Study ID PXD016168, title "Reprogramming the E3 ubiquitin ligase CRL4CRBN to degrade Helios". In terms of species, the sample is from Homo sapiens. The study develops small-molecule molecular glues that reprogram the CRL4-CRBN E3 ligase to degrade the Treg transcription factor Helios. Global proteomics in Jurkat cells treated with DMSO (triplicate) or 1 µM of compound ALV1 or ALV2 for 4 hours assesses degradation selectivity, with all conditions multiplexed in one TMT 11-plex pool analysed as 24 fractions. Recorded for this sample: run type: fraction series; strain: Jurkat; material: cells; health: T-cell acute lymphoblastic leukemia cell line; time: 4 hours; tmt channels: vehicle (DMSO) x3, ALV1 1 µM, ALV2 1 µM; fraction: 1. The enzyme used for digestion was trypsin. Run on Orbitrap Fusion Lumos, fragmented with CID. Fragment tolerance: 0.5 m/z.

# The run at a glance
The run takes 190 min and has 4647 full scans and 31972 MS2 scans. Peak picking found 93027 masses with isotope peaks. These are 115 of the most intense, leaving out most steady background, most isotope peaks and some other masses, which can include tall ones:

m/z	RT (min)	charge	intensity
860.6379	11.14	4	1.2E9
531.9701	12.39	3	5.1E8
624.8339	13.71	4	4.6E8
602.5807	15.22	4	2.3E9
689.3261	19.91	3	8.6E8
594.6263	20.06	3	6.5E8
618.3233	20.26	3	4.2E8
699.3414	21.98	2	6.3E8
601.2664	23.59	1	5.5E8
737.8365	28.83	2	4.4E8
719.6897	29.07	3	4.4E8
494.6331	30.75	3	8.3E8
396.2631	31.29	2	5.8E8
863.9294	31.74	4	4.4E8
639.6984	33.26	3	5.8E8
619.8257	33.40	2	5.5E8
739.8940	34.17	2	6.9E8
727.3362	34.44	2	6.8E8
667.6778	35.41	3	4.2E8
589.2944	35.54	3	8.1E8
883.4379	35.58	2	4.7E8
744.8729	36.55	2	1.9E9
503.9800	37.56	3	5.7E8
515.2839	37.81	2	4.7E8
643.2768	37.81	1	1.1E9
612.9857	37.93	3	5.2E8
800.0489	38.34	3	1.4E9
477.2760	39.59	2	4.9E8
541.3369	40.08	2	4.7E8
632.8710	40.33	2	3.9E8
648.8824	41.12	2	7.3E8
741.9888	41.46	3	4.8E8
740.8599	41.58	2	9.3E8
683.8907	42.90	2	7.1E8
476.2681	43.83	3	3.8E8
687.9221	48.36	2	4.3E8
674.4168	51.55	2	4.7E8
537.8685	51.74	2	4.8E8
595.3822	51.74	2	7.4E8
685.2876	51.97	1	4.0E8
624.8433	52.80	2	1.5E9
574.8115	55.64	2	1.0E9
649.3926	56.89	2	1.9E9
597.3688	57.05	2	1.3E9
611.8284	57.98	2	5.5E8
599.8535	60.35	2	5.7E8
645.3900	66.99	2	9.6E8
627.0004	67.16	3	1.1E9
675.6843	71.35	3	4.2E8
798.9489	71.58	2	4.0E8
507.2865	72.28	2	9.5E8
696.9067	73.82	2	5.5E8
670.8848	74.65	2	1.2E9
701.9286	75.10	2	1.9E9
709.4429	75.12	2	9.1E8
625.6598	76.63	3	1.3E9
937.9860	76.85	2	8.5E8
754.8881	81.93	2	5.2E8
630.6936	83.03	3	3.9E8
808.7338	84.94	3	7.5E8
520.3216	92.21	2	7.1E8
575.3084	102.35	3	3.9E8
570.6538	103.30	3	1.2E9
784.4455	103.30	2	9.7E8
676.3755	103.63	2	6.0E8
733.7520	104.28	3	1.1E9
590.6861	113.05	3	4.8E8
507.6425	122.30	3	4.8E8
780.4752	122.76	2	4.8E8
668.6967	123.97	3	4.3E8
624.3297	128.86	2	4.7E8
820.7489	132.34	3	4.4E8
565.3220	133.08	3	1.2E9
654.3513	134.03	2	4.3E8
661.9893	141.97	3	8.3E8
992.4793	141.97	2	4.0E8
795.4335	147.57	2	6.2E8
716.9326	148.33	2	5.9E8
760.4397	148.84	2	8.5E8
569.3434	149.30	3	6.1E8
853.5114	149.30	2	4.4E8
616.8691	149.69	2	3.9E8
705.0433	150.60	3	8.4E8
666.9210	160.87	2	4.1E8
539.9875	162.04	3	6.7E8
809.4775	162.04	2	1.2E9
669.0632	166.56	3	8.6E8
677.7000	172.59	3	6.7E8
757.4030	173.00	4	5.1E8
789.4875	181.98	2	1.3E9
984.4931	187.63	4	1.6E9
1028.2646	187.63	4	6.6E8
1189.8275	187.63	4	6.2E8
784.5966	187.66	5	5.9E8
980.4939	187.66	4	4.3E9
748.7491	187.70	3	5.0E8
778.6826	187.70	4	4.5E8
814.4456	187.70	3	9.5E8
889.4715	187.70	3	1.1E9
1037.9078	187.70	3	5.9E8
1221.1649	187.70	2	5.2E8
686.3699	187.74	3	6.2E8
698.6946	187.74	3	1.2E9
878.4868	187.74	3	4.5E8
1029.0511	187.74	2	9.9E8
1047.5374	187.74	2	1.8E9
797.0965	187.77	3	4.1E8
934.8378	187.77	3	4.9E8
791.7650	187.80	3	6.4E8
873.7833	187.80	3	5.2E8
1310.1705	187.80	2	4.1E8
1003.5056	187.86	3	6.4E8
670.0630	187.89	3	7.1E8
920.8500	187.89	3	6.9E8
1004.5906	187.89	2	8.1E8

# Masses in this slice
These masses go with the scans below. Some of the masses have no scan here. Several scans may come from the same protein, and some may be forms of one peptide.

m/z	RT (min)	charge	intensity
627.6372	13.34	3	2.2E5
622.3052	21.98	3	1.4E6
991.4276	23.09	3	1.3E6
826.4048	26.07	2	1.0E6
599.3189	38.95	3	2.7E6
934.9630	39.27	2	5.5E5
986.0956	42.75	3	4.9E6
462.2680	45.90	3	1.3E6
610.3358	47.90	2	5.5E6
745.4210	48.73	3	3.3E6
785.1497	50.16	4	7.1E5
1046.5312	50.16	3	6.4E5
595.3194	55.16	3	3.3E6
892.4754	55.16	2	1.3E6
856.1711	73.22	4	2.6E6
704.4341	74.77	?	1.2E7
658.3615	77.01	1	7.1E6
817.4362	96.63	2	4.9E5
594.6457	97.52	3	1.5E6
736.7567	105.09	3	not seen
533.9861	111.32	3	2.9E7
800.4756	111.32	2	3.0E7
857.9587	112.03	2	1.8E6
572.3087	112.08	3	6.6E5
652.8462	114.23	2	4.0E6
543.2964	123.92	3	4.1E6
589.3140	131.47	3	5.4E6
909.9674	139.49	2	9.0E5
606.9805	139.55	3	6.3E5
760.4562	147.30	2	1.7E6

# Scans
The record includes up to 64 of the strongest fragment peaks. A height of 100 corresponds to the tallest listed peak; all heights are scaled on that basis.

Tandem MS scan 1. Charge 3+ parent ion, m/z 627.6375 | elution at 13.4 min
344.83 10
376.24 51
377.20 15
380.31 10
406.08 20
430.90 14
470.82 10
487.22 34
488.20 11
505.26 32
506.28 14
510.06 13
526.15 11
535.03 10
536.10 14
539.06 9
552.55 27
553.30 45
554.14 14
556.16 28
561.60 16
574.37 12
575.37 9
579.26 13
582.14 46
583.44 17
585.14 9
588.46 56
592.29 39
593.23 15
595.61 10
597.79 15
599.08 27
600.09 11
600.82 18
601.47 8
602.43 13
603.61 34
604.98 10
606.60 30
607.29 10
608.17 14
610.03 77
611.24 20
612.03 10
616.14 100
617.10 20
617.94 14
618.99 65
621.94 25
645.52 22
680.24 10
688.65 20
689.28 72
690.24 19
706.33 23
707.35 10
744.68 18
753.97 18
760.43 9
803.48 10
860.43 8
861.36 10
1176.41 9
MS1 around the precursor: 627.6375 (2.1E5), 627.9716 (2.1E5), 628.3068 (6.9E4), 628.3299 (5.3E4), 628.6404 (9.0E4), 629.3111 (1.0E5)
Peak labels: 376.24 [y1 +K(+229.16)]; 505.26 [y2 +E]; 592.29 [y3 +S]; 706.33 [y4 +N]; 487.22 [b2 +(+229.16)-EQ]; 860.43 [b5 +PEM(+15.99)]; 588.46 [b8^2 +EDA]; 645.52 [b9^2 +N]; 689.28 [b10^2 or y4-NH3]; 377.20 [y1 13C]; 506.28 [y2 13C]; 593.23 [y3 13C]; 707.35 [y4 13C]
Match: (+229.16)-EQPEM(+15.99)EDANSEK(+229.16)
ID confidence: 99%
Alternative assignments: none found

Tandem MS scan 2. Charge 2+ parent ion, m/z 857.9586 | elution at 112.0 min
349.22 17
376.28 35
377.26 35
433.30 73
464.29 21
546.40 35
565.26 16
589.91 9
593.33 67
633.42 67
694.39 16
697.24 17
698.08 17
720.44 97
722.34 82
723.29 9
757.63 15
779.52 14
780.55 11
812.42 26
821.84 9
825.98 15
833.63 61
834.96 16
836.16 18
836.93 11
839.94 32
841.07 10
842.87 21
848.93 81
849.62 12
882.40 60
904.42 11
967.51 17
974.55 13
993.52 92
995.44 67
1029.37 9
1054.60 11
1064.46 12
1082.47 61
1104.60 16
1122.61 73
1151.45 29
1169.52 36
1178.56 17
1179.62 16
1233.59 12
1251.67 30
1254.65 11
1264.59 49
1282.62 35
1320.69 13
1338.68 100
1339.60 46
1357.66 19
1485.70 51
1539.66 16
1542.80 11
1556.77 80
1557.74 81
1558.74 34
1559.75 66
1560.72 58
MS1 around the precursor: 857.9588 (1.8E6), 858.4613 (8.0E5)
Peak labels: 376.28 [y1 +K(+229.16)]; 433.30 [y2 +G]; 546.40 [y3 +L]; 633.42 [y4 +S]; 720.44 [y5 +S]; 833.63 [y6 +L]; 993.52 [y7 +C(+57.02)]; 1122.61 [y8 +E]; 1251.67 [y9 +E]; 1338.68 [y10 +S]; 464.29 [b2 +(+229.16)-FS]; 593.33 [b3 +E]; 722.34 [b4 +E]; 882.40 [b5 +C(+57.02)]; 995.44 [b6 +L]; 1082.47 [b7 +S]; 1169.52 [b8 +S]; 1282.62 [b9 +L]; 1104.60 [y8-H2O]; 1233.59 [y9-H2O]; 1320.69 [y10-H2O]; 1064.46 [b7-H2O]; 1151.45 [b8-H2O]; 1264.59 [b9-H2O]; 349.22 [a1]; 565.26 [a3]; 694.39 [a4]; 967.51 [a6]; 1254.65 [a9]; 848.93 [parent-H2O^2]; 723.29 [b4 13C]
Match: (+229.16)-FSEEC(+57.02)LSSLGK(+229.16)
ID confidence: 99%
Alternative assignments: none found

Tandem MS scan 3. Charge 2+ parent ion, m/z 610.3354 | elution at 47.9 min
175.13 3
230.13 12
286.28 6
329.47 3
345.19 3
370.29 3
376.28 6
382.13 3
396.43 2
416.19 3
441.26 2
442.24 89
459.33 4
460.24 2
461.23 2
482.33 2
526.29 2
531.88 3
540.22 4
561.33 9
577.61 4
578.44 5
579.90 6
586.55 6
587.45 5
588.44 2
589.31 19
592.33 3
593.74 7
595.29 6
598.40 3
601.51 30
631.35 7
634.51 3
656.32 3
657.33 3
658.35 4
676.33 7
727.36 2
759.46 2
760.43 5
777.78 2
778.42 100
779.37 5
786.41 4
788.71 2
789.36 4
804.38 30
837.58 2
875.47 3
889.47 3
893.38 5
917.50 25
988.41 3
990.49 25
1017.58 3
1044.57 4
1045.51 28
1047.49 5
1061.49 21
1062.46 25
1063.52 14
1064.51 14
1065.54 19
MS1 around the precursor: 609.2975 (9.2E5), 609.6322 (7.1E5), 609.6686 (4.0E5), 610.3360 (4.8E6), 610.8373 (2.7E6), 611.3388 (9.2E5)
Peak labels: 175.13 [y1 +R]; 416.19 [y3 +LQ]; 631.35 [y5 +SQ]; 778.42 [y6 +F]; 893.38 [y7 +D]; 442.24 [b2 +(+229.16)-PD]; 589.31 [b3 +F]; 676.33 [b4 +S]; 804.38 [b5 +Q]; 917.50 [b6 +L]; 1045.51 [b7 +Q]; 526.29 [y4-H2O]; 760.43 [y6-H2O]; 875.47 [y7-H2O]; 658.35 [b4-H2O]; 786.41 [b5-H2O]; 561.33 [a3]; 889.47 [a6]; 1017.58 [a7]; 601.51 [parent-H2O^2]; 779.37 [y6 13C]
Match: (+229.16)-PDFSQLQR
ID confidence: 90%
Alternative assignments: none found

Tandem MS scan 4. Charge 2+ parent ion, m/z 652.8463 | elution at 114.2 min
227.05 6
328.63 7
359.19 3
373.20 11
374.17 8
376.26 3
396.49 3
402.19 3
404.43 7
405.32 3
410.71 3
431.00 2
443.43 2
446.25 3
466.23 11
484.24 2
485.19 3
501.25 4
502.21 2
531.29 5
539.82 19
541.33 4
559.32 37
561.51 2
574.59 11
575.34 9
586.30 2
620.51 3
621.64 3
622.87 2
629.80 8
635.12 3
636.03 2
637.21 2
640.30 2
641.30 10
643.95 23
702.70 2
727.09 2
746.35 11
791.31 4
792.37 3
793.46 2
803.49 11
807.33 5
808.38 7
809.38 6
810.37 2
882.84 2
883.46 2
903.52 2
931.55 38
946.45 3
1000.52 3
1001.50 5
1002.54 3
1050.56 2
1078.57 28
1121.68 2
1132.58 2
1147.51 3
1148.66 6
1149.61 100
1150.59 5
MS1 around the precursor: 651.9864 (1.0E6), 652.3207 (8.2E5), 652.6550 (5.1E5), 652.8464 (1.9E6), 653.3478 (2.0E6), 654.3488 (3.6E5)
Peak labels: 227.05 [y2 +AH]; 374.17 [y3 +F]; 746.35 [y6 +PFQ]; 946.45 [y8 +SL]; 359.19 [b1 +(+229.16)-E]; 446.25 [b2 +S]; 559.32 [b3 +L]; 803.49 [b5 +PF]; 931.55 [b6 +Q]; 1078.57 [b7 +F]; 1149.61 [b8 +A]; 484.24 [y4-H2O]; 485.19 [y4-NH3]; 541.33 [b3-H2O]; 1132.58 [b8-NH3]; 531.29 [a3]; 903.52 [a6]; 1050.56 [a7]; 643.95 [parent-H2O^2]; 1150.59 [b8 13C]
Match: (+229.16)-ESLPFQFAH
ID confidence: 99%
Alternative assignments: none found

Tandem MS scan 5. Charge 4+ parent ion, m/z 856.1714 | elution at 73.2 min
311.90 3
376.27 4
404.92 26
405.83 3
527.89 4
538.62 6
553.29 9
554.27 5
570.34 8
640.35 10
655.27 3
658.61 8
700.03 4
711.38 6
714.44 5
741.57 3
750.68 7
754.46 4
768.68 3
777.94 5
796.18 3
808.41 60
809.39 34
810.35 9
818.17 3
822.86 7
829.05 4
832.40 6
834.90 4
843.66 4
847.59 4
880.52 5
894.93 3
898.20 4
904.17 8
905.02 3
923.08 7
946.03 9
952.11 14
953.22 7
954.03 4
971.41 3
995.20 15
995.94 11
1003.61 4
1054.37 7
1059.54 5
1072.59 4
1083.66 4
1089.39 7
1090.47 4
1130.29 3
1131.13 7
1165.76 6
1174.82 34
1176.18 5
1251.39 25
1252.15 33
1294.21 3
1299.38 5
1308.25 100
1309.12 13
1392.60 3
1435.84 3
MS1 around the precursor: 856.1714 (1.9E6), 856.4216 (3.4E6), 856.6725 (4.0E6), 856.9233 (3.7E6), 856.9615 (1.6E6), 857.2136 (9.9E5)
Peak labels: 553.29 [y5]; 640.35 [y6 +S]; 711.38 [y7 +A]; 808.41 [y8 +P]; 404.92 [y8^2]; 1003.61 [y19^2]; 655.27 [b3 +(+229.16)-YYV]; 971.41 [b6 +NTT]; 1072.59 [b7 +T]; 658.61 [b9^2 +NE]; 995.20 [b14^2]; 1251.39 [b20^2]; 554.27 [y5 13C]; 809.39 [y8 13C]
Match: (+229.16)-YYVNTTTNETTWERPSSSPGIPASPGSHR
ID confidence: 99%
Alternative assignments: none found

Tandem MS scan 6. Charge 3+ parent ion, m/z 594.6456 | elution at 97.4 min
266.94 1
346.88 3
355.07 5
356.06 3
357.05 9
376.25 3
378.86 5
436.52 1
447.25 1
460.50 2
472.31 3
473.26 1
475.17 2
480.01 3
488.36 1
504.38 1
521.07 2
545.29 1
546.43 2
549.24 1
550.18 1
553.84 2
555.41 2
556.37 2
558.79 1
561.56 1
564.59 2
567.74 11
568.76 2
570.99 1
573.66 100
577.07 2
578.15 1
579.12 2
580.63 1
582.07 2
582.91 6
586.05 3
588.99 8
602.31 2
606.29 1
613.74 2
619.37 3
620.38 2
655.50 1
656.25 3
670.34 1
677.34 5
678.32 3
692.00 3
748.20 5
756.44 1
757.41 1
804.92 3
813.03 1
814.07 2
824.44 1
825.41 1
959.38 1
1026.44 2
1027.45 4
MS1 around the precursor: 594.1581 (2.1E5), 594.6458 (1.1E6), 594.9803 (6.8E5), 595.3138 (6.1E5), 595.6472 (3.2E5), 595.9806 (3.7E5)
Peak labels: 472.31 [y4]; 619.37 [y5 +M(+15.99)]; 378.86 [y6^2 +H]; 480.01 [y8^2 +SD]; 677.34 [b5]; 1026.44 [b8 +FSD]; 573.66 [b9-H2O^2]
Match: (+229.16)-FTAGAFSDHM(+15.99)ALLR
ID confidence: 99%
Alternative assignments: none found

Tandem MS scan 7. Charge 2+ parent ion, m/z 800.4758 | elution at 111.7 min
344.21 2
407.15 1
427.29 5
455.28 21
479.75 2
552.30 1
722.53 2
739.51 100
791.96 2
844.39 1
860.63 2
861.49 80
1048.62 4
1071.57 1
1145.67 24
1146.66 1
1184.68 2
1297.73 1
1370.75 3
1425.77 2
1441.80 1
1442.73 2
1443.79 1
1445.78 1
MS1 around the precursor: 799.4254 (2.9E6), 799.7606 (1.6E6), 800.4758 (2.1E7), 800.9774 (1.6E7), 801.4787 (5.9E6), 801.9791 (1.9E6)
Peak labels: 739.51 [y6]; 1048.62 [y9 +PPD]; 1145.67 [y10 +P]; 455.28 [b2 +(+229.16)-PQ]; 552.30 [b3 +P]; 861.49 [b6 +PPD]; 1071.57 [b8 +PL]; 1184.68 [b9 +L]; 1297.73 [b10 +L]; 844.39 [b6-NH3]; 427.29 [a2]; 1146.66 [y10 13C]
Match: (+229.16)-PQPPPDPLLLQR
ID confidence: 99%
Alternative assignments: none found

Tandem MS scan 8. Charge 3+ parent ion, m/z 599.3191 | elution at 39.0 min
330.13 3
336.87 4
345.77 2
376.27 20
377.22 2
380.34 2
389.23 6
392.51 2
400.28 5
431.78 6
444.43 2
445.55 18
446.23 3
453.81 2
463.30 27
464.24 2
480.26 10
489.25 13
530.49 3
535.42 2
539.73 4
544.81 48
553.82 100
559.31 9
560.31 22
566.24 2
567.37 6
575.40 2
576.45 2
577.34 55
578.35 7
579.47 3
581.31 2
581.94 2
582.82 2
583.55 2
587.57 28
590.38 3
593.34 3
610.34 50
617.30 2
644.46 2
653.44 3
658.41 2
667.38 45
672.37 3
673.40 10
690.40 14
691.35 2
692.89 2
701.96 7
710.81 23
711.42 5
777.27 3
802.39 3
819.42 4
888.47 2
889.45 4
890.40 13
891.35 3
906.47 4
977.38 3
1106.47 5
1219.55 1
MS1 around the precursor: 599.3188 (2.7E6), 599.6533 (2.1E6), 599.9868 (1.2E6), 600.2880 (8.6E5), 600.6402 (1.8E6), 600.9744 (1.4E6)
Peak labels: 376.27 [y1 +K(+229.16)]; 463.30 [y2 +S]; 577.34 [y3 +N]; 690.40 [y4 +L]; 345.77 [y4^2]; 819.42 [y5 +E]; 906.47 [y6 +S]; 453.81 [y6^2]; 590.38 [y8^2 +C(+57.02)I]; 617.30 [b3 +(+229.16)-HYS]; 777.27 [b4 +C(+57.02)]; 389.23 [b4^2]; 890.40 [b5 +I]; 977.38 [b6 +S]; 489.25 [b6^2]; 1106.47 [b7 +E]; 553.82 [b7^2]; 1219.55 [b8 +L]; 610.34 [b8^2]; 667.38 [b9^2 +N]; 710.81 [b10^2 +S]; 559.31 [y3-H2O]; 560.31 [y3-NH3]; 672.37 [y4-H2O]; 673.40 [y4-NH3]; 802.39 [y5-NH3]; 889.45 [y6-NH3]; 480.26 [b6-H2O^2]; 544.81 [b7-H2O^2]; 445.55 [b5^2 or y6-NH3^2]; 377.22 [y1 13C]; 464.24 [y2 13C]; 578.35 [y3 13C]; 691.35 [y4 13C]; 891.35 [b5 13C]
Match: (+229.16)-HYSC(+57.02)ISELNSK(+229.16)
ID confidence: 99%
Alternative assignments: none found

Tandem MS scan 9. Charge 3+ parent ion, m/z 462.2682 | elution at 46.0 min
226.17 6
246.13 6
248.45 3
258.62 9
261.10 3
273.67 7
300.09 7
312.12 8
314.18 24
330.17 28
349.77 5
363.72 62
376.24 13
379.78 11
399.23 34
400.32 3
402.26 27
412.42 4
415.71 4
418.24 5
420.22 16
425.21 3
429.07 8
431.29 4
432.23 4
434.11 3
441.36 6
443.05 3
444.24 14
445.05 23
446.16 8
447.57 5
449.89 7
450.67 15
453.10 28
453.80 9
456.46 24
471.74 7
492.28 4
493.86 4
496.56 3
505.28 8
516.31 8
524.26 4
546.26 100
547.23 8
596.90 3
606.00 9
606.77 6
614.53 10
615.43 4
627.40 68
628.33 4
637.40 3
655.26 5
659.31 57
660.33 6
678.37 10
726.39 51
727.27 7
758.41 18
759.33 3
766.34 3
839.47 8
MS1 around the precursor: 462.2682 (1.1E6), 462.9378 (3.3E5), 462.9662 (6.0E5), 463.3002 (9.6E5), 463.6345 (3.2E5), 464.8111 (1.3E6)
Peak labels: 312.12 [y2 +HR]; 399.23 [y3 +S]; 546.26 [y4 +F]; 659.31 [y5 +L]; 330.17 [y5^2]; 758.41 [y6 +V]; 379.78 [y6^2]; 444.24 [y7^2 +Q]; 492.28 [y8^2 +P]; 402.26 [b2 +(+229.16)-TA]; 627.40 [b4 +PQ]; 314.18 [b4^2]; 726.39 [b5 +V]; 363.72 [b5^2]; 839.47 [b6 +L]; 420.22 [b6^2]; 493.86 [b7^2 +F]; 606.00 [b9^2 +SH]; 456.46 [parent-H2O^3]; 400.32 [y3 13C]; 547.23 [y4 13C]; 628.33 [b4 13C]; 660.33 [y5 13C]; 727.27 [b5 13C]; 759.33 [y6 13C]
Match: (+229.16)-TAPQVLFSHR
ID confidence: 99%
Alternative assignments: none found

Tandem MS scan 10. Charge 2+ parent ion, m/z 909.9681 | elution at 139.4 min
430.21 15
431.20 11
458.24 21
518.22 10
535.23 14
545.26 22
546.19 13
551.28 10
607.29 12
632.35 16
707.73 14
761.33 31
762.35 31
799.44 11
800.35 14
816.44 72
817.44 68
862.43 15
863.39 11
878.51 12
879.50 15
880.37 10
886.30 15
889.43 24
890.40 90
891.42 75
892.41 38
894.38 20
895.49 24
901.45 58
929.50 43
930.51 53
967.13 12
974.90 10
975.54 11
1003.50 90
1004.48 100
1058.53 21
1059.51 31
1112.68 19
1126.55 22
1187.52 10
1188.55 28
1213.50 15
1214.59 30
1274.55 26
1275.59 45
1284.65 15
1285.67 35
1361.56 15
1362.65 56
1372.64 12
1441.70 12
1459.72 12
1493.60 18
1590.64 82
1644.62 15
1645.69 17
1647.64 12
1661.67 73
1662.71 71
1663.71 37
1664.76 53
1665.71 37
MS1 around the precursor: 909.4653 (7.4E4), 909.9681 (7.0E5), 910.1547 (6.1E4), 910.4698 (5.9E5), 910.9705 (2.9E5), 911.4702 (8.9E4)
Peak labels: 535.23 [y4]; 816.44 [y7 +PLA]; 929.50 [y8 +L]; 1058.53 [y9 +E]; 1187.52 [y10 +E]; 1274.55 [y11 +S]; 1361.56 [y12 +S]; 458.24 [b2 +(+229.16)-PM]; 545.26 [b3 +S]; 632.35 [b4 +S]; 761.33 [b5 +E]; 890.40 [b6 +E]; 1003.50 [b7 +L]; 1213.50 [b9 +PL]; 1284.65 [b10 +A]; 518.22 [y4-NH3]; 799.44 [y7-NH3]; 862.43 [a6]; 430.21 [a2 or y3-H2O]
Match: (+229.16)-PMSSEELPLASSWR
ID confidence: 99%
Alternative assignments: none found

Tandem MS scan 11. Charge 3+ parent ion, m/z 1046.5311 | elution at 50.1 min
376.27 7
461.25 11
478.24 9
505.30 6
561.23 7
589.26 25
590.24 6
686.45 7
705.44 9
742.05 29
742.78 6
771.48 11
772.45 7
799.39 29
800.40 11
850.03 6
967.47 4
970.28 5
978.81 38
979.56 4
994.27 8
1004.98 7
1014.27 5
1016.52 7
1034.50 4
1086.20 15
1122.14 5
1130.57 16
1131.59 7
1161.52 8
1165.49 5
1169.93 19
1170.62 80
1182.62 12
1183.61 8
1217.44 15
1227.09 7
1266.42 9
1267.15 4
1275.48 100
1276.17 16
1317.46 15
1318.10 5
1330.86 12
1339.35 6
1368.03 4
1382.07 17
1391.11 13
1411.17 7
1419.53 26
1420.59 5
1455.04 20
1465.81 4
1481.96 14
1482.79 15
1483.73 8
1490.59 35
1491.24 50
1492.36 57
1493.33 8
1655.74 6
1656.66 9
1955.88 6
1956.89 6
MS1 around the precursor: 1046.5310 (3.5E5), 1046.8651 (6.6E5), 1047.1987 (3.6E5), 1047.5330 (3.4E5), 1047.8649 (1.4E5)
Peak labels: 376.27 [y1 +K(+229.16)]; 505.30 [y2 +E]; 705.44 [y4 +AE]; 1130.57 [y8]; 1482.79 [y11 +PVR]; 850.03 [y13^2 +SE]; 1955.88 [y15 +PC(+57.02)]; 978.81 [y15^2]; 1086.20 [y17^2 +SQ]; 1169.93 [y19^2 +PA]; 1227.09 [y20^2 +L]; 1275.48 [y21^2 +P]; 1339.35 [y22^2 +Q]; 1419.53 [y23^2 +C(+57.02)]; 461.25 [b2 +(+229.16)-AC(+57.02)]; 589.26 [b3 +Q]; 686.45 [b4 +P]; 799.39 [b5 +L]; 967.47 [b7 +PA]; 1182.62 [b9 +SQ]; 1655.74 [b13]; 1004.98 [b16^2 +PVR]; 1317.46 [b22^2]; 1382.07 [b23^2 +E]; 1016.52 [y7-NH3]; 1465.81 [y11-NH3]; 1165.49 [b9-NH3]; 771.48 [a5]; 742.05 [y11^2 or y18-H2O^3]; 1217.44 [b20^2 or y20-H2O^2]; 590.24 [b3 13C]; 800.40 [b5 13C]; 1131.59 [y8 13C]; 1183.61 [b9 13C]; 1483.73 [y11 13C]; 1956.89 [y15 13C]
Match: (+229.16)-AC(+57.02)QPLPASQPC(+57.02)SEPVRPAQEAEEK(+229.16)
ID confidence: 99%
Alternative assignments: none found

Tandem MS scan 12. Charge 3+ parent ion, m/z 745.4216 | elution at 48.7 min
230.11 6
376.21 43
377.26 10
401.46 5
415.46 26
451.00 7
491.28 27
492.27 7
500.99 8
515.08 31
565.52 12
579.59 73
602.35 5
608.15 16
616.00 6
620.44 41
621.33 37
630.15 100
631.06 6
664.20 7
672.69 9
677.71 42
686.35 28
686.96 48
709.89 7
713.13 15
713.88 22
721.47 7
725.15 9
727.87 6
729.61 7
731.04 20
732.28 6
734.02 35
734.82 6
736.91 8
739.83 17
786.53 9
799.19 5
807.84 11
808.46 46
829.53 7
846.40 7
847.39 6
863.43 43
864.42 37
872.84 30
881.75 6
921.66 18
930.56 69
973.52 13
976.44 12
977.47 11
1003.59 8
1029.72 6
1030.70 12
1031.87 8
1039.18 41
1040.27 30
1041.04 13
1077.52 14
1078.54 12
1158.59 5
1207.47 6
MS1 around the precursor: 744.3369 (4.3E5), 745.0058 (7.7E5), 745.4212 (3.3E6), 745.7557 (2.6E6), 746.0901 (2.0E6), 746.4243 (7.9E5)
Peak labels: 376.21 [y1 +K(+229.16)]; 491.28 [y2 +D]; 620.44 [y3 +E]; 863.43 [y5 +NE]; 976.44 [y6 +L]; 1077.52 [y7 +T]; 829.53 [b3 +(+229.16)-K(+229.16)LE]; 415.46 [b3^2]; 451.00 [b4^2 +A]; 515.08 [b5^2 +Q]; 579.59 [b6^2 +E]; 630.15 [b7^2 +T]; 686.35 [b8^2 +L]; 808.46 [b10^2 +NE]; 872.84 [b11^2 +E]; 602.35 [y3-H2O]; 846.40 [y5-NH3]; 739.83 [parent-H2O^3]; 377.26 [y1 13C]; 492.27 [y2 13C]; 1078.54 [y7 13C]
Match: (+229.16)-K(+229.16)LEAQETLNEEDK(+229.16)
ID confidence: 99%
Alternative assignments: none found

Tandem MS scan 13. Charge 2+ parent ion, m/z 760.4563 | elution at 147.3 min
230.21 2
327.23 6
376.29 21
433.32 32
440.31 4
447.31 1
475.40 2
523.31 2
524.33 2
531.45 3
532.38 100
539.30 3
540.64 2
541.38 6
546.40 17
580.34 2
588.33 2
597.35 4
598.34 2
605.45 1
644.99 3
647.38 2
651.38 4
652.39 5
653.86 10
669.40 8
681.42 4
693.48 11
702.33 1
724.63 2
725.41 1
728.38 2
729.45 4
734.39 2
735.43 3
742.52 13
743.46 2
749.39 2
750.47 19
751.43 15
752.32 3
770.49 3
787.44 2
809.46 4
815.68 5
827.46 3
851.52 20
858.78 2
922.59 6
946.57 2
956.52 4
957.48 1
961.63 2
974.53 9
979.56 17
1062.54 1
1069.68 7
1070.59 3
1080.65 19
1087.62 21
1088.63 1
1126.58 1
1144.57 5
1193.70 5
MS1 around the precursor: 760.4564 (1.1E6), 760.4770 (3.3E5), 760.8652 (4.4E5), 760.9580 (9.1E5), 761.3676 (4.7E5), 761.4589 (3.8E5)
Peak labels: 376.29 [y1 +K(+229.16)]; 433.32 [y2 +G]; 546.40 [y3 +L]; 693.48 [y4 +F]; 750.47 [y5 +G]; 851.52 [y6 +T]; 922.59 [y7 +A]; 979.56 [y8 +G]; 1080.65 [y9 +T]; 1193.70 [y10 +L]; 597.35 [y10^2]; 653.86 [y11^2 +L]; 327.23 [b3 +NVL]; 440.31 [b4 +L]; 541.38 [b5 +T]; 598.34 [b6 +G]; 669.40 [b7 +A]; 770.49 [b8 +T]; 827.46 [b9 +G]; 974.53 [b10 +F]; 1087.62 [b11 +L]; 1144.57 [b12 +G]; 523.31 [b5-H2O]; 580.34 [b6-H2O]; 651.38 [b7-H2O]; 652.39 [b7-NH3]; 809.46 [b9-H2O]; 956.52 [b10-H2O]; 1069.68 [b11-H2O]; 742.52 [a8]; 946.57 [a10]; 1088.63 [b11 13C]
Match: NVLLTGATGFLGK(+229.16)
ID confidence: 99%
Alternative assignments: none found

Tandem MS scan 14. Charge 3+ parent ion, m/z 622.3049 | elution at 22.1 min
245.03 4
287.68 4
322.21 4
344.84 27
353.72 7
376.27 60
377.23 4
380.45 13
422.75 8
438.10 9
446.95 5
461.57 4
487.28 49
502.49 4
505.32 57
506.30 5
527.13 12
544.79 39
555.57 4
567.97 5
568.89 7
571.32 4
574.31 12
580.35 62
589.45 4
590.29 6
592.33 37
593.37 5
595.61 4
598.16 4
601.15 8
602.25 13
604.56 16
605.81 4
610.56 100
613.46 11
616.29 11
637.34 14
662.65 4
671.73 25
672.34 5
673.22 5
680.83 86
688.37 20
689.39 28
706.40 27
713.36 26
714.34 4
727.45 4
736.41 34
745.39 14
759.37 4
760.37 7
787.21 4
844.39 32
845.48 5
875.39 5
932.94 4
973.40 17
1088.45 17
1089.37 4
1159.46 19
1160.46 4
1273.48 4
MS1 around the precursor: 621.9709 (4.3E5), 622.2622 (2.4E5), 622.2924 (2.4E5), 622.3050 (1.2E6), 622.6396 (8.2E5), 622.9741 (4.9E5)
Relative to scan 1, the neutral mass is about 16.00 Da lighter. Shared peaks include that scan's y1, y2, y3 and y4. Moved by the same mass, divided by the ion's charge: that scan's b5 to 844.39, b8^2 to 580.35, b9^2 to 637.34.
Peak labels: 376.27 [y1 +K(+229.16)]; 505.32 [y2 +E]; 592.33 [y3 +S]; 706.40 [y4 +N]; 353.72 [y4^2]; 446.95 [y6^2 +DA]; 713.36 [b4]; 844.39 [b5 +M]; 422.75 [b5^2]; 973.40 [b6 +E]; 1088.45 [b7 +D]; 544.79 [b7^2]; 1159.46 [b8 +A]; 580.35 [b8^2]; 1273.48 [b9 +N]; 637.34 [b9^2]; 680.83 [b10^2 +S]; 574.31 [y3-H2O]; 688.37 [y4-H2O]; 689.39 [y4-NH3]; 759.37 [y5-H2O]; 760.37 [y5-NH3]; 875.39 [y6-NH3]; 571.32 [b8-H2O^2]; 671.73 [b10-H2O^2]; 736.41 [b11-H2O^2]; 487.28 [b2 or b6^2]; 616.29 [parent-H2O^3]; 377.23 [y1 13C]; 506.30 [y2 13C]; 593.37 [y3 13C]; 714.34 [b4 13C]; 845.48 [b5 13C]; 1089.37 [b7 13C]; 1160.46 [b8 13C]
Match: (+229.16)-EQPEMEDANSEK(+229.16)
ID confidence: 99%
Alternative assignments: none found

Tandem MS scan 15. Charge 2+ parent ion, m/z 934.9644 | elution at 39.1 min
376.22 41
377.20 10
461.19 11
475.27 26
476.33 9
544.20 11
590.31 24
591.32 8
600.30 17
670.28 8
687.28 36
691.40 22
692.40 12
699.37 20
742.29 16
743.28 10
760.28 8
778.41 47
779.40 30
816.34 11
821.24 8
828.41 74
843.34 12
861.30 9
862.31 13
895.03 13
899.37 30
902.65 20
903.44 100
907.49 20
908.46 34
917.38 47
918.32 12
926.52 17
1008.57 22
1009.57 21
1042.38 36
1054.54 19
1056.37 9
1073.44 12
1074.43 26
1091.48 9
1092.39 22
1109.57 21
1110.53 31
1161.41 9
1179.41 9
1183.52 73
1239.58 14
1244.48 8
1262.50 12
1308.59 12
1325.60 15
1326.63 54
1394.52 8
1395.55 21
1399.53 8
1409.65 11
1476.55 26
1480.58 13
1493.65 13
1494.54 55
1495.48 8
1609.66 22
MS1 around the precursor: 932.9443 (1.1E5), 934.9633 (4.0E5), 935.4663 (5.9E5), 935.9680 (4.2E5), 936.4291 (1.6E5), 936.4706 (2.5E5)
Peak labels: 376.22 [y1 +K(+229.16)]; 475.27 [y2 +V]; 590.31 [y3 +D]; 691.40 [y4 +T]; 778.41 [y5 +S]; 907.49 [y6 +E]; 1008.57 [y7 +T]; 1109.57 [y8 +T]; 1325.60 [y10 +SE]; 544.20 [b5]; 760.28 [b7 +SE]; 861.30 [b8 +T]; 1091.48 [b10 +TE]; 1394.52 [b13 +STD]; 1493.65 [b14 +V]; 1308.59 [y10-NH3]; 742.29 [b7-H2O]; 843.34 [b8-H2O]; 1073.44 [b10-H2O]; 377.20 [y1 13C]; 476.33 [y2 13C]; 591.32 [y3 13C]; 692.40 [y4 13C]; 743.28 [b7-H2O 13C]; 779.40 [y5 13C]
Match: DLSEVSETTESTDVK(+229.16)
ID confidence: 99%
Alternative assignments: none found

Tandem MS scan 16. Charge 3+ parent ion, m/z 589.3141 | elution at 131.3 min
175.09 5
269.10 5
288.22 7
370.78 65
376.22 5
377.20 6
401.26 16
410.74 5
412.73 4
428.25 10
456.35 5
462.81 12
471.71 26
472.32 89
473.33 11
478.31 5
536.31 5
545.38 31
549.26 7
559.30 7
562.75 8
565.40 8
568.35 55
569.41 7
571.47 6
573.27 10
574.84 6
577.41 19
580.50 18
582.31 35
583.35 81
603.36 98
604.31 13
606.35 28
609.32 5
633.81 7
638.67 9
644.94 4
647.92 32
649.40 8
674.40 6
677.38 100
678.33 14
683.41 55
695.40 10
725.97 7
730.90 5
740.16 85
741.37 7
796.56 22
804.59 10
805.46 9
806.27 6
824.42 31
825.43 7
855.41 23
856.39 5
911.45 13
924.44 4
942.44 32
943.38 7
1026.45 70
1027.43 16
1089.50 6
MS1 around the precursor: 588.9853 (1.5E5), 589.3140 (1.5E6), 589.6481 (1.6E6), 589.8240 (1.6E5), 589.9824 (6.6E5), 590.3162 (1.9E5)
Relative to scan 6, the neutral mass is about 15.99 Da lighter. Recurring here: that scan's b5, b8 and y4. Shifted by that mass, divided by the ion's charge: that scan's y5 to 603.36, y6^2 to 370.78, y8^2 to 471.71.
Peak labels: 175.09 [y1 +R]; 288.22 [y2 +L]; 401.26 [y3 +L]; 472.32 [y4 +A]; 603.36 [y5 +M]; 370.78 [y6^2 +H]; 855.41 [y7 +D]; 428.25 [y7^2]; 942.44 [y8 +S]; 471.71 [y8^2]; 1089.50 [y9 +F]; 545.38 [y9^2]; 609.32 [y11^2 +GA]; 644.94 [y12^2 +A]; 695.40 [y13^2 +T]; 377.20 [b1 +(+229.16)-F]; 478.31 [b2 +T]; 549.26 [b3 +A]; 606.35 [b4 +G]; 677.38 [b5 +A]; 824.42 [b6 +F]; 911.45 [b7 +S]; 456.35 [b7^2]; 1026.45 [b8 +D]; 582.31 [b9^2 +H]; 647.92 [b10^2 +M]; 683.41 [b11^2 +A]; 740.16 [b12^2 +L]; 796.56 [b13^2 +L]; 924.44 [y8-H2O]; 462.81 [y8-H2O^2]; 536.31 [y9-H2O^2]; 573.27 [b9-H2O^2]; 674.40 [b11-H2O^2]; 730.90 [b12-H2O^2]; 649.40 [a5]; 583.35 [parent-H2O^3]; 473.33 [y4 13C]; 604.31 [y5 13C]; 678.33 [b5 13C]; 825.43 [b6 13C]; 856.39 [y7 13C]; 943.38 [y8 13C]; 1027.43 [b8 13C]
Match: (+229.16)-FTAGAFSDHMALLR
ID confidence: 99%
Alternative assignments: none found

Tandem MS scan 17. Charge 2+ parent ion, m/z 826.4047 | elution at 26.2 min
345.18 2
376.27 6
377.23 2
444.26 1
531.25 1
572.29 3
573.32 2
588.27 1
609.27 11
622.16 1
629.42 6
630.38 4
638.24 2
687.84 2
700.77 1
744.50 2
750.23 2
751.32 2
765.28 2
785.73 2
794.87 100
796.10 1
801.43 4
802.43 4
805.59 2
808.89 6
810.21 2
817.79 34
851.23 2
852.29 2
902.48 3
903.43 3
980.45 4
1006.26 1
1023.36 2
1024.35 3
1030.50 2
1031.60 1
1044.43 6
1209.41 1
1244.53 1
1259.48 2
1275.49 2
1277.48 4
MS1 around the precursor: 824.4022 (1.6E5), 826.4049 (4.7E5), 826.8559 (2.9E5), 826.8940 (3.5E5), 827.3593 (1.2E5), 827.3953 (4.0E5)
Peak labels: 376.27 [y1 +K(+229.16)]; 572.29 [y3 +PV]; 629.42 [y4 +G]; 801.43 [y6 +GD]; 902.48 [y7 +T]; 750.23 [b6]; 851.23 [b7 +T]; 1023.36 [b9 +GD]; 1259.48 [b12-NH3]; 817.79 [parent-H2O^2]; 377.23 [y1 13C]
Match: DYVDEQTGDGPVK(+229.16)
ID confidence: 99%
Alternative assignments: none found

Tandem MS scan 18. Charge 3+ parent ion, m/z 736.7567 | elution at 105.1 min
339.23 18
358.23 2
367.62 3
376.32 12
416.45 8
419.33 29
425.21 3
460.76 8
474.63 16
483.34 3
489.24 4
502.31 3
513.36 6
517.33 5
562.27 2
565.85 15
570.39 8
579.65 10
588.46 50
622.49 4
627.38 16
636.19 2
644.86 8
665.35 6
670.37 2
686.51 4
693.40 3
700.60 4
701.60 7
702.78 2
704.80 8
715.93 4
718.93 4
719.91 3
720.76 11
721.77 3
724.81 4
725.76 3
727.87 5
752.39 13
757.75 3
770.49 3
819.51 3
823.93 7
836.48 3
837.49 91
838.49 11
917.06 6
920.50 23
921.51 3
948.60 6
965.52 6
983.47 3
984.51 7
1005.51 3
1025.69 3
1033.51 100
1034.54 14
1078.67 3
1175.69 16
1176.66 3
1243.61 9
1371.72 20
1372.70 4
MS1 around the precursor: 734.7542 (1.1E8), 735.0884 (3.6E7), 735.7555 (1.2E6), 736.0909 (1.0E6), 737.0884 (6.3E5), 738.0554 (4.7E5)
Peak labels: 376.32 [y1 +K(+229.16)]; 513.36 [y2 +H]; 570.39 [y3 +G]; 627.38 [y4 +G]; 837.49 [y6 +PL]; 419.33 [y6^2]; 965.52 [y7 +Q]; 483.34 [y7^2]; 1078.67 [y8 +L]; 1175.69 [y9 +P]; 588.46 [y9^2]; 644.86 [y10^2 +L]; 502.31 [b3 +(+229.16)-QGS]; 665.35 [b4 +Y]; 752.39 [b5 +S]; 920.50 [b7 +PA]; 1033.51 [b8 +L]; 517.33 [b8^2]; 565.85 [b9^2 +P]; 1243.61 [b10 +L]; 622.49 [b10^2]; 1371.72 [b11 +Q]; 686.51 [b11^2]; 819.51 [y6-H2O]; 948.60 [y7-NH3]; 838.49 [y6 13C]; 921.51 [b7 13C]; 1034.54 [b8 13C]; 1176.66 [y9 13C]; 1372.70 [b11 13C]
Match: (+229.16)-QGSYSPALPLQPLGGHK(+229.16)
ID confidence: 99%
Alternative assignments: none found

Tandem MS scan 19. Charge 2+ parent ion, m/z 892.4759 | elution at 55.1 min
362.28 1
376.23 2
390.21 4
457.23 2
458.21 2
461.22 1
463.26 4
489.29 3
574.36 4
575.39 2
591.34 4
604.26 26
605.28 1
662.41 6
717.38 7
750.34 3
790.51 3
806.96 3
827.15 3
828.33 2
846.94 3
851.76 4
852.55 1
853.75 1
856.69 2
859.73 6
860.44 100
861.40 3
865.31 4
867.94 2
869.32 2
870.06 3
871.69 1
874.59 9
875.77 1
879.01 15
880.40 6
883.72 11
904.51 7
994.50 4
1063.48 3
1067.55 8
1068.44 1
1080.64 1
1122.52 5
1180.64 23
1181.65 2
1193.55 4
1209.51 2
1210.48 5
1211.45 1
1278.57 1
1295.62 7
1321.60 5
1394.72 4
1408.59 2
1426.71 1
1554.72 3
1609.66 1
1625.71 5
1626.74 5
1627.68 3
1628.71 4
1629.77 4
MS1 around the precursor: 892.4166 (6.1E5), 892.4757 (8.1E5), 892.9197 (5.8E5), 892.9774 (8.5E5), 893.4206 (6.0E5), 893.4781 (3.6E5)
Peak labels: 376.23 [y1 +K(+229.16)]; 463.26 [y2 +S]; 591.34 [y3 +Q]; 662.41 [y4 +A]; 790.51 [y5 +Q]; 904.51 [y6 +N]; 1067.55 [y7 +Y]; 1180.64 [y8 +L]; 1295.62 [y9 +D]; 1394.72 [y10 +V]; 390.21 [b1 +(+229.16)-C(+57.02)]; 489.29 [b2 +V]; 604.26 [b3 +D]; 717.38 [b4 +L]; 880.40 [b5 +Y]; 994.50 [b6 +N]; 1122.52 [b7 +Q]; 1193.55 [b8 +A]; 1321.60 [b9 +Q]; 1408.59 [b10 +S]; 574.36 [y3-NH3]; 461.22 [a2]; 883.72 [parent-H2O^2]; 575.39 [y3-NH3 13C]; 605.28 [b3 13C]; 1068.44 [y7 13C]; 1181.65 [y8 13C]
Match: (+229.16)-C(+57.02)VDLYNQAQSK(+229.16)
ID confidence: 99%
Alternative assignments: none found

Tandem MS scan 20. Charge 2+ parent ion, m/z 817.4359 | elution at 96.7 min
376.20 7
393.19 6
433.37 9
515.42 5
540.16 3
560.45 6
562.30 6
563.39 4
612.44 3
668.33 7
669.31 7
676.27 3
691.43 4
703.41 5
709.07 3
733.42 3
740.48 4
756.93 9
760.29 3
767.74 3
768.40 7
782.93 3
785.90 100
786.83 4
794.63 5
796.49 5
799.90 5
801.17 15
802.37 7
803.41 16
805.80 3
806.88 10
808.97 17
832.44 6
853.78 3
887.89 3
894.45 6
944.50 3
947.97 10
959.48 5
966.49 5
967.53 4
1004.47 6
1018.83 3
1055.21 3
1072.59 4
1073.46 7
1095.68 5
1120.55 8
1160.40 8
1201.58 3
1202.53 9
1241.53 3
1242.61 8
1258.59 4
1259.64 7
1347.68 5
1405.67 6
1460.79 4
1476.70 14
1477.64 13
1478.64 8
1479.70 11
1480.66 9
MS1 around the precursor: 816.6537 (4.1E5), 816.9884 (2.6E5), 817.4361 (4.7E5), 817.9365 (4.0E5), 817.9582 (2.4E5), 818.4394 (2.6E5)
Peak labels: 376.20 [y1 +K(+229.16)]; 433.37 [y2 +G]; 562.30 [y3 +E]; 691.43 [y4 +E]; 966.49 [y6 +FQ]; 393.19 [b1 +(+229.16)-Y]; 540.16 [b2 +F]; 668.33 [b3 +Q]; 1072.59 [b6 +FQE]; 1201.58 [b7 +E]; 1258.59 [b8 +G]
Match: (+229.16)-YFQFQEEGK(+229.16)
ID confidence: 99%
Alternative assignments: none found

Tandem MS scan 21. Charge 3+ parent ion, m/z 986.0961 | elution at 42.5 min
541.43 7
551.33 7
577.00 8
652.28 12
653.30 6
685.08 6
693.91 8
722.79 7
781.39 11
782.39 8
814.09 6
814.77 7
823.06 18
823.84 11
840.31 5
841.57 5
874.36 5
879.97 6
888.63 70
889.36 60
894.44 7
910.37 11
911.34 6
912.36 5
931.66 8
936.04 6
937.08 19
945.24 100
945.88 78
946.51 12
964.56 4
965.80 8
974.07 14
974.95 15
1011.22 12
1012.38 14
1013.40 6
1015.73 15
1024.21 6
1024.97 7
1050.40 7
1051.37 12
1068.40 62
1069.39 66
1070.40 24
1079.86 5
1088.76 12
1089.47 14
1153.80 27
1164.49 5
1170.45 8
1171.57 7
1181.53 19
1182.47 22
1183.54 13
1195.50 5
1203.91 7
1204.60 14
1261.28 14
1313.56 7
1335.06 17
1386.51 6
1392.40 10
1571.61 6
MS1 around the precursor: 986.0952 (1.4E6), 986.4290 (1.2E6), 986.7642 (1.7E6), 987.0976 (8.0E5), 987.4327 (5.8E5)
Peak labels: 551.33 [y4]; 652.28 [y5 +T]; 781.39 [y6 +E]; 910.37 [y7 +E]; 1011.22 [y8 +T]; 1068.40 [y9 +G]; 1181.53 [y10 +I]; 840.31 [b5]; 1012.38 [b7 +TA]; 1170.45 [b9 +SA]; 1386.51 [b11 +SE]; 693.91 [b11^2]; 823.06 [b14^2 +GSN]; 888.63 [b15^2 +M]; 945.24 [b16^2 +I]; 1024.21 [b18^2 +GT]; 1088.76 [b19^2 +E]; 1051.37 [y9-NH3]; 1164.49 [y10-NH3]; 936.04 [b16-H2O^2]; 653.30 [y5 13C]; 911.34 [y7 13C]; 1013.40 [b7 13C]; 1171.57 [b9 13C]
Match: (+229.16)-HDNEDTASASEGSNMIGTEETNFDR
ID confidence: 99%
Alternative assignments: none found

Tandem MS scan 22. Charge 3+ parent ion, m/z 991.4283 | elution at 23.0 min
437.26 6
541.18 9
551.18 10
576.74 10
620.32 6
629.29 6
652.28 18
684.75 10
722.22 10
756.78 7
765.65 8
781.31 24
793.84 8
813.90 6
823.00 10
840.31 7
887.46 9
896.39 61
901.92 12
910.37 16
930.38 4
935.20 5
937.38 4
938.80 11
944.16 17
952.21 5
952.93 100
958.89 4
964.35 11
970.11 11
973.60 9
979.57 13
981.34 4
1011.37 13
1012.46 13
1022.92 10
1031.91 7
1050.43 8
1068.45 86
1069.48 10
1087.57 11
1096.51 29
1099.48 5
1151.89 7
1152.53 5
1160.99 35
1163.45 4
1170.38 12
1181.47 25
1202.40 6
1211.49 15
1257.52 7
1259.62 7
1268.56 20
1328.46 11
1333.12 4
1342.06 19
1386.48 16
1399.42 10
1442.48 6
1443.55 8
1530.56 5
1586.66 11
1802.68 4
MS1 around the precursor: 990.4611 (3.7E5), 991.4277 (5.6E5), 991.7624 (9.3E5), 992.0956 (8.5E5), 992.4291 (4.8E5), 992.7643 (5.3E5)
Compared with scan 21, the neutral mass is about 16.00 Da heavier. Shared peaks include that scan's b14^2, y4, y5, y6, y7, y8, y9 and y10. Shifted by that mass, divided by the ion's charge: that scan's b15^2 to 896.39, b16^2 to 952.93, b18^2 to 1031.91, b19^2 to 1096.51.
Peak labels: 437.26 [y3 +FDR]; 551.18 [y4 +N]; 652.28 [y5 +T]; 781.31 [y6 +E]; 910.37 [y7 +E]; 1011.37 [y8 +T]; 1068.45 [y9 +G]; 1181.47 [y10 +I]; 1328.46 [y11 +M(+15.99)]; 1442.48 [y12 +N]; 1586.66 [y14 +GS]; 793.84 [y14^2]; 1802.68 [y16 +SE]; 901.92 [y16^2]; 937.38 [y17^2 +A]; 840.31 [b5]; 1012.46 [b7 +TA]; 1099.48 [b8 +S]; 1170.38 [b9 +A]; 1257.52 [b10 +S]; 629.29 [b10^2]; 1386.48 [b11 +E]; 1443.55 [b12 +G]; 1530.56 [b13 +S]; 823.00 [b14^2 +N]; 896.39 [b15^2 +M(+15.99)]; 952.93 [b16^2 +I]; 1031.91 [b18^2 +GT]; 1096.51 [b19^2 +E]; 1160.99 [b20^2 +E]; 1211.49 [b21^2 +T]; 1268.56 [b22^2 +N]; 1342.06 [b23^2 +F]; 1399.42 [b24^2 +D]; 1050.43 [y9-H2O]; 1163.45 [y10-H2O]; 813.90 [b14-H2O^2]; 887.46 [b15-H2O^2]; 1022.92 [b18-H2O^2]; 1087.57 [b19-H2O^2]; 1151.89 [b20-H2O^2]; 1202.40 [b21-H2O^2]; 1259.62 [b22-H2O^2]; 1333.12 [b23-H2O^2]; 722.22 [b12^2 or y12^2]; 765.65 [b13^2 or y13^2]; 1069.48 [y9 13C]
Match: (+229.16)-HDNEDTASASEGSNM(+15.99)IGTEETNFDR
ID confidence: 99%
Alternative assignments: none found

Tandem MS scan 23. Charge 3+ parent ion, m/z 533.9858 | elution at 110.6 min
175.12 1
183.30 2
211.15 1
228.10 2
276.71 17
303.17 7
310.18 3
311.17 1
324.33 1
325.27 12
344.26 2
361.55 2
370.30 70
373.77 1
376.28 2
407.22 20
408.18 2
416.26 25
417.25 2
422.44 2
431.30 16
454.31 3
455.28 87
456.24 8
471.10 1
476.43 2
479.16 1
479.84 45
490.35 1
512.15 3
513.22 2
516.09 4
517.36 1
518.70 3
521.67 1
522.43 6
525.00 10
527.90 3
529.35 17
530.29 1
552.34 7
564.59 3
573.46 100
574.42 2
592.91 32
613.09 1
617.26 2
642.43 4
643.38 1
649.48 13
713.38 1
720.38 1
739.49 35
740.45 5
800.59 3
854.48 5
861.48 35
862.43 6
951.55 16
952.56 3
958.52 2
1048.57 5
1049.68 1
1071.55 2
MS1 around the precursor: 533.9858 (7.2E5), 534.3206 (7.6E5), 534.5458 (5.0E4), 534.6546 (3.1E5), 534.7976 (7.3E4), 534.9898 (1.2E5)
Same neutral mass as scan 7, at another charge. Recurring here: that scan's b2, b3, b6, b8, y6 and y9.
Peak labels: 303.17 [y2 +QR]; 416.26 [y3 +L]; 529.35 [y4 +L]; 642.43 [y5 +L]; 739.49 [y6 +P]; 370.30 [y6^2]; 854.48 [y7 +D]; 951.55 [y8 +P]; 476.43 [y8^2]; 1048.57 [y9 +P]; 525.00 [y9^2]; 573.46 [y10^2 +P]; 455.28 [b2 +(+229.16)-PQ]; 552.34 [b3 +P]; 276.71 [b3^2]; 325.27 [b4^2 +P]; 861.48 [b6 +PD]; 431.30 [b6^2]; 958.52 [b7 +P]; 479.84 [b7^2]; 1071.55 [b8 +L]; 592.91 [b9^2 +L]; 649.48 [b4 or b10^2]; 417.25 [y3 13C]; 456.24 [b2 13C]; 530.29 [y4 13C]; 643.38 [y5 13C]; 740.45 [y6 13C]; 862.43 [b6 13C]; 952.56 [y8 13C]; 1049.68 [y9 13C]
Match: (+229.16)-PQPPPDPLLLQR
ID confidence: 99%
Alternative assignments: none found

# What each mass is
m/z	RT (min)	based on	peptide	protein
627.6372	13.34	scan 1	(+229.16)-EQPEM(+15.99)EDANSEK(+229.16)	PRP4K
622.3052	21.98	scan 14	(+229.16)-EQPEMEDANSEK(+229.16)	PRP4K
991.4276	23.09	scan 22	(+229.16)-HDNEDTASASEGSNM(+15.99)IGTEETNFDR	VPS50
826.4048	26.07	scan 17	DYVDEQTGDGPVK(+229.16)	VPS50
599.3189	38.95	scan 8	(+229.16)-HYSC(+57.02)ISELNSK(+229.16)	VPS50
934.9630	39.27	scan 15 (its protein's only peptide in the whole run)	DLSEVSETTESTDVK(+229.16)	NAA10 (rests on one peptide)
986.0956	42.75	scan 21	(+229.16)-HDNEDTASASEGSNMIGTEETNFDR	VPS50
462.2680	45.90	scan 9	(+229.16)-TAPQVLFSHR	ARPC2
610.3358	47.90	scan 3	(+229.16)-PDFSQLQR	-
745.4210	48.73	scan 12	(+229.16)-K(+229.16)LEAQETLNEEDK(+229.16)	BAZ2A
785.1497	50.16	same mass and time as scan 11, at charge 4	(+229.16)-AC(+57.02)QPLPASQPC(+57.02)SEPVRPAQEAEEK(+229.16)	C15orf39
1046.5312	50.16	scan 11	(+229.16)-AC(+57.02)QPLPASQPC(+57.02)SEPVRPAQEAEEK(+229.16)	C15orf39
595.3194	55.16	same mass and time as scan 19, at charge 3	(+229.16)-C(+57.02)VDLYNQAQSK(+229.16)	GAS7
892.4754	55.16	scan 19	(+229.16)-C(+57.02)VDLYNQAQSK(+229.16)	GAS7
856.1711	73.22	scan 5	(+229.16)-YYVNTTTNETTWERPSSSPGIPASPGSHR	GAS7
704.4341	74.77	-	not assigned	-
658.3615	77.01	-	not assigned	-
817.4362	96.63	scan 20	(+229.16)-YFQFQEEGK(+229.16)	ARPC2
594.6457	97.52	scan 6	(+229.16)-FTAGAFSDHM(+15.99)ALLR	YTHDC2
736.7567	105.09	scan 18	(+229.16)-QGSYSPALPLQPLGGHK(+229.16)	C15orf39
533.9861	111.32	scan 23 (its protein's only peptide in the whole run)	(+229.16)-PQPPPDPLLLQR	FERMT3 (rests on one peptide)
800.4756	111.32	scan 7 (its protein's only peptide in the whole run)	(+229.16)-PQPPPDPLLLQR	FERMT3 (rests on one peptide)
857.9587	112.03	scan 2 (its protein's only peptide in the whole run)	(+229.16)-FSEEC(+57.02)LSSLGK(+229.16)	RTEL1 (rests on one peptide)
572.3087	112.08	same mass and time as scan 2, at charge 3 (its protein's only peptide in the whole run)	(+229.16)-FSEEC(+57.02)LSSLGK(+229.16)	RTEL1 (rests on one peptide)
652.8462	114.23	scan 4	(+229.16)-ESLPFQFAH	YTHDC2
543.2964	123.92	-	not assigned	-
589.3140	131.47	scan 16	(+229.16)-FTAGAFSDHMALLR	YTHDC2
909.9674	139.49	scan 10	(+229.16)-PMSSEELPLASSWR	YTHDC2
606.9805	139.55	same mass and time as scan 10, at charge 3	(+229.16)-PMSSEELPLASSWR	YTHDC2
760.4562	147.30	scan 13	NVLLTGATGFLGK(+229.16)	FAR1

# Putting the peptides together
- Scans 4, 6, 10 and 16: 3 peptides of 3'-5' RNA helicase YTHDC2 (YTHDC2, Q9H6S0). These scans cover residues 889-902, 1181-1194 and 1377-1385 of its 1430 residues.
- Scans 5 and 19: 2 peptides of Growth arrest-specific protein 7 (GAS7, O60861). These scans cover residues 94-122 and 386-396 of its 476 residues.
- Scans 8, 17, 21 and 22: 3 peptides of Syndetin (VPS50, Q96JG6). These scans cover residues 215-225, 349-373 and 570-582 of its 964 residues.
- Scans 9 and 20: 2 peptides of Actin-related protein 2/3 complex subunit 2 (ARPC2, O15144). These scans cover residues 128-136 and 194-203 of its 300 residues.
- Scans 11 and 18: 2 peptides of Uncharacterized protein C15orf39 (C15orf39, Q6ZRI6). These scans cover residues 295-311 and 416-439 of its 1047 residues.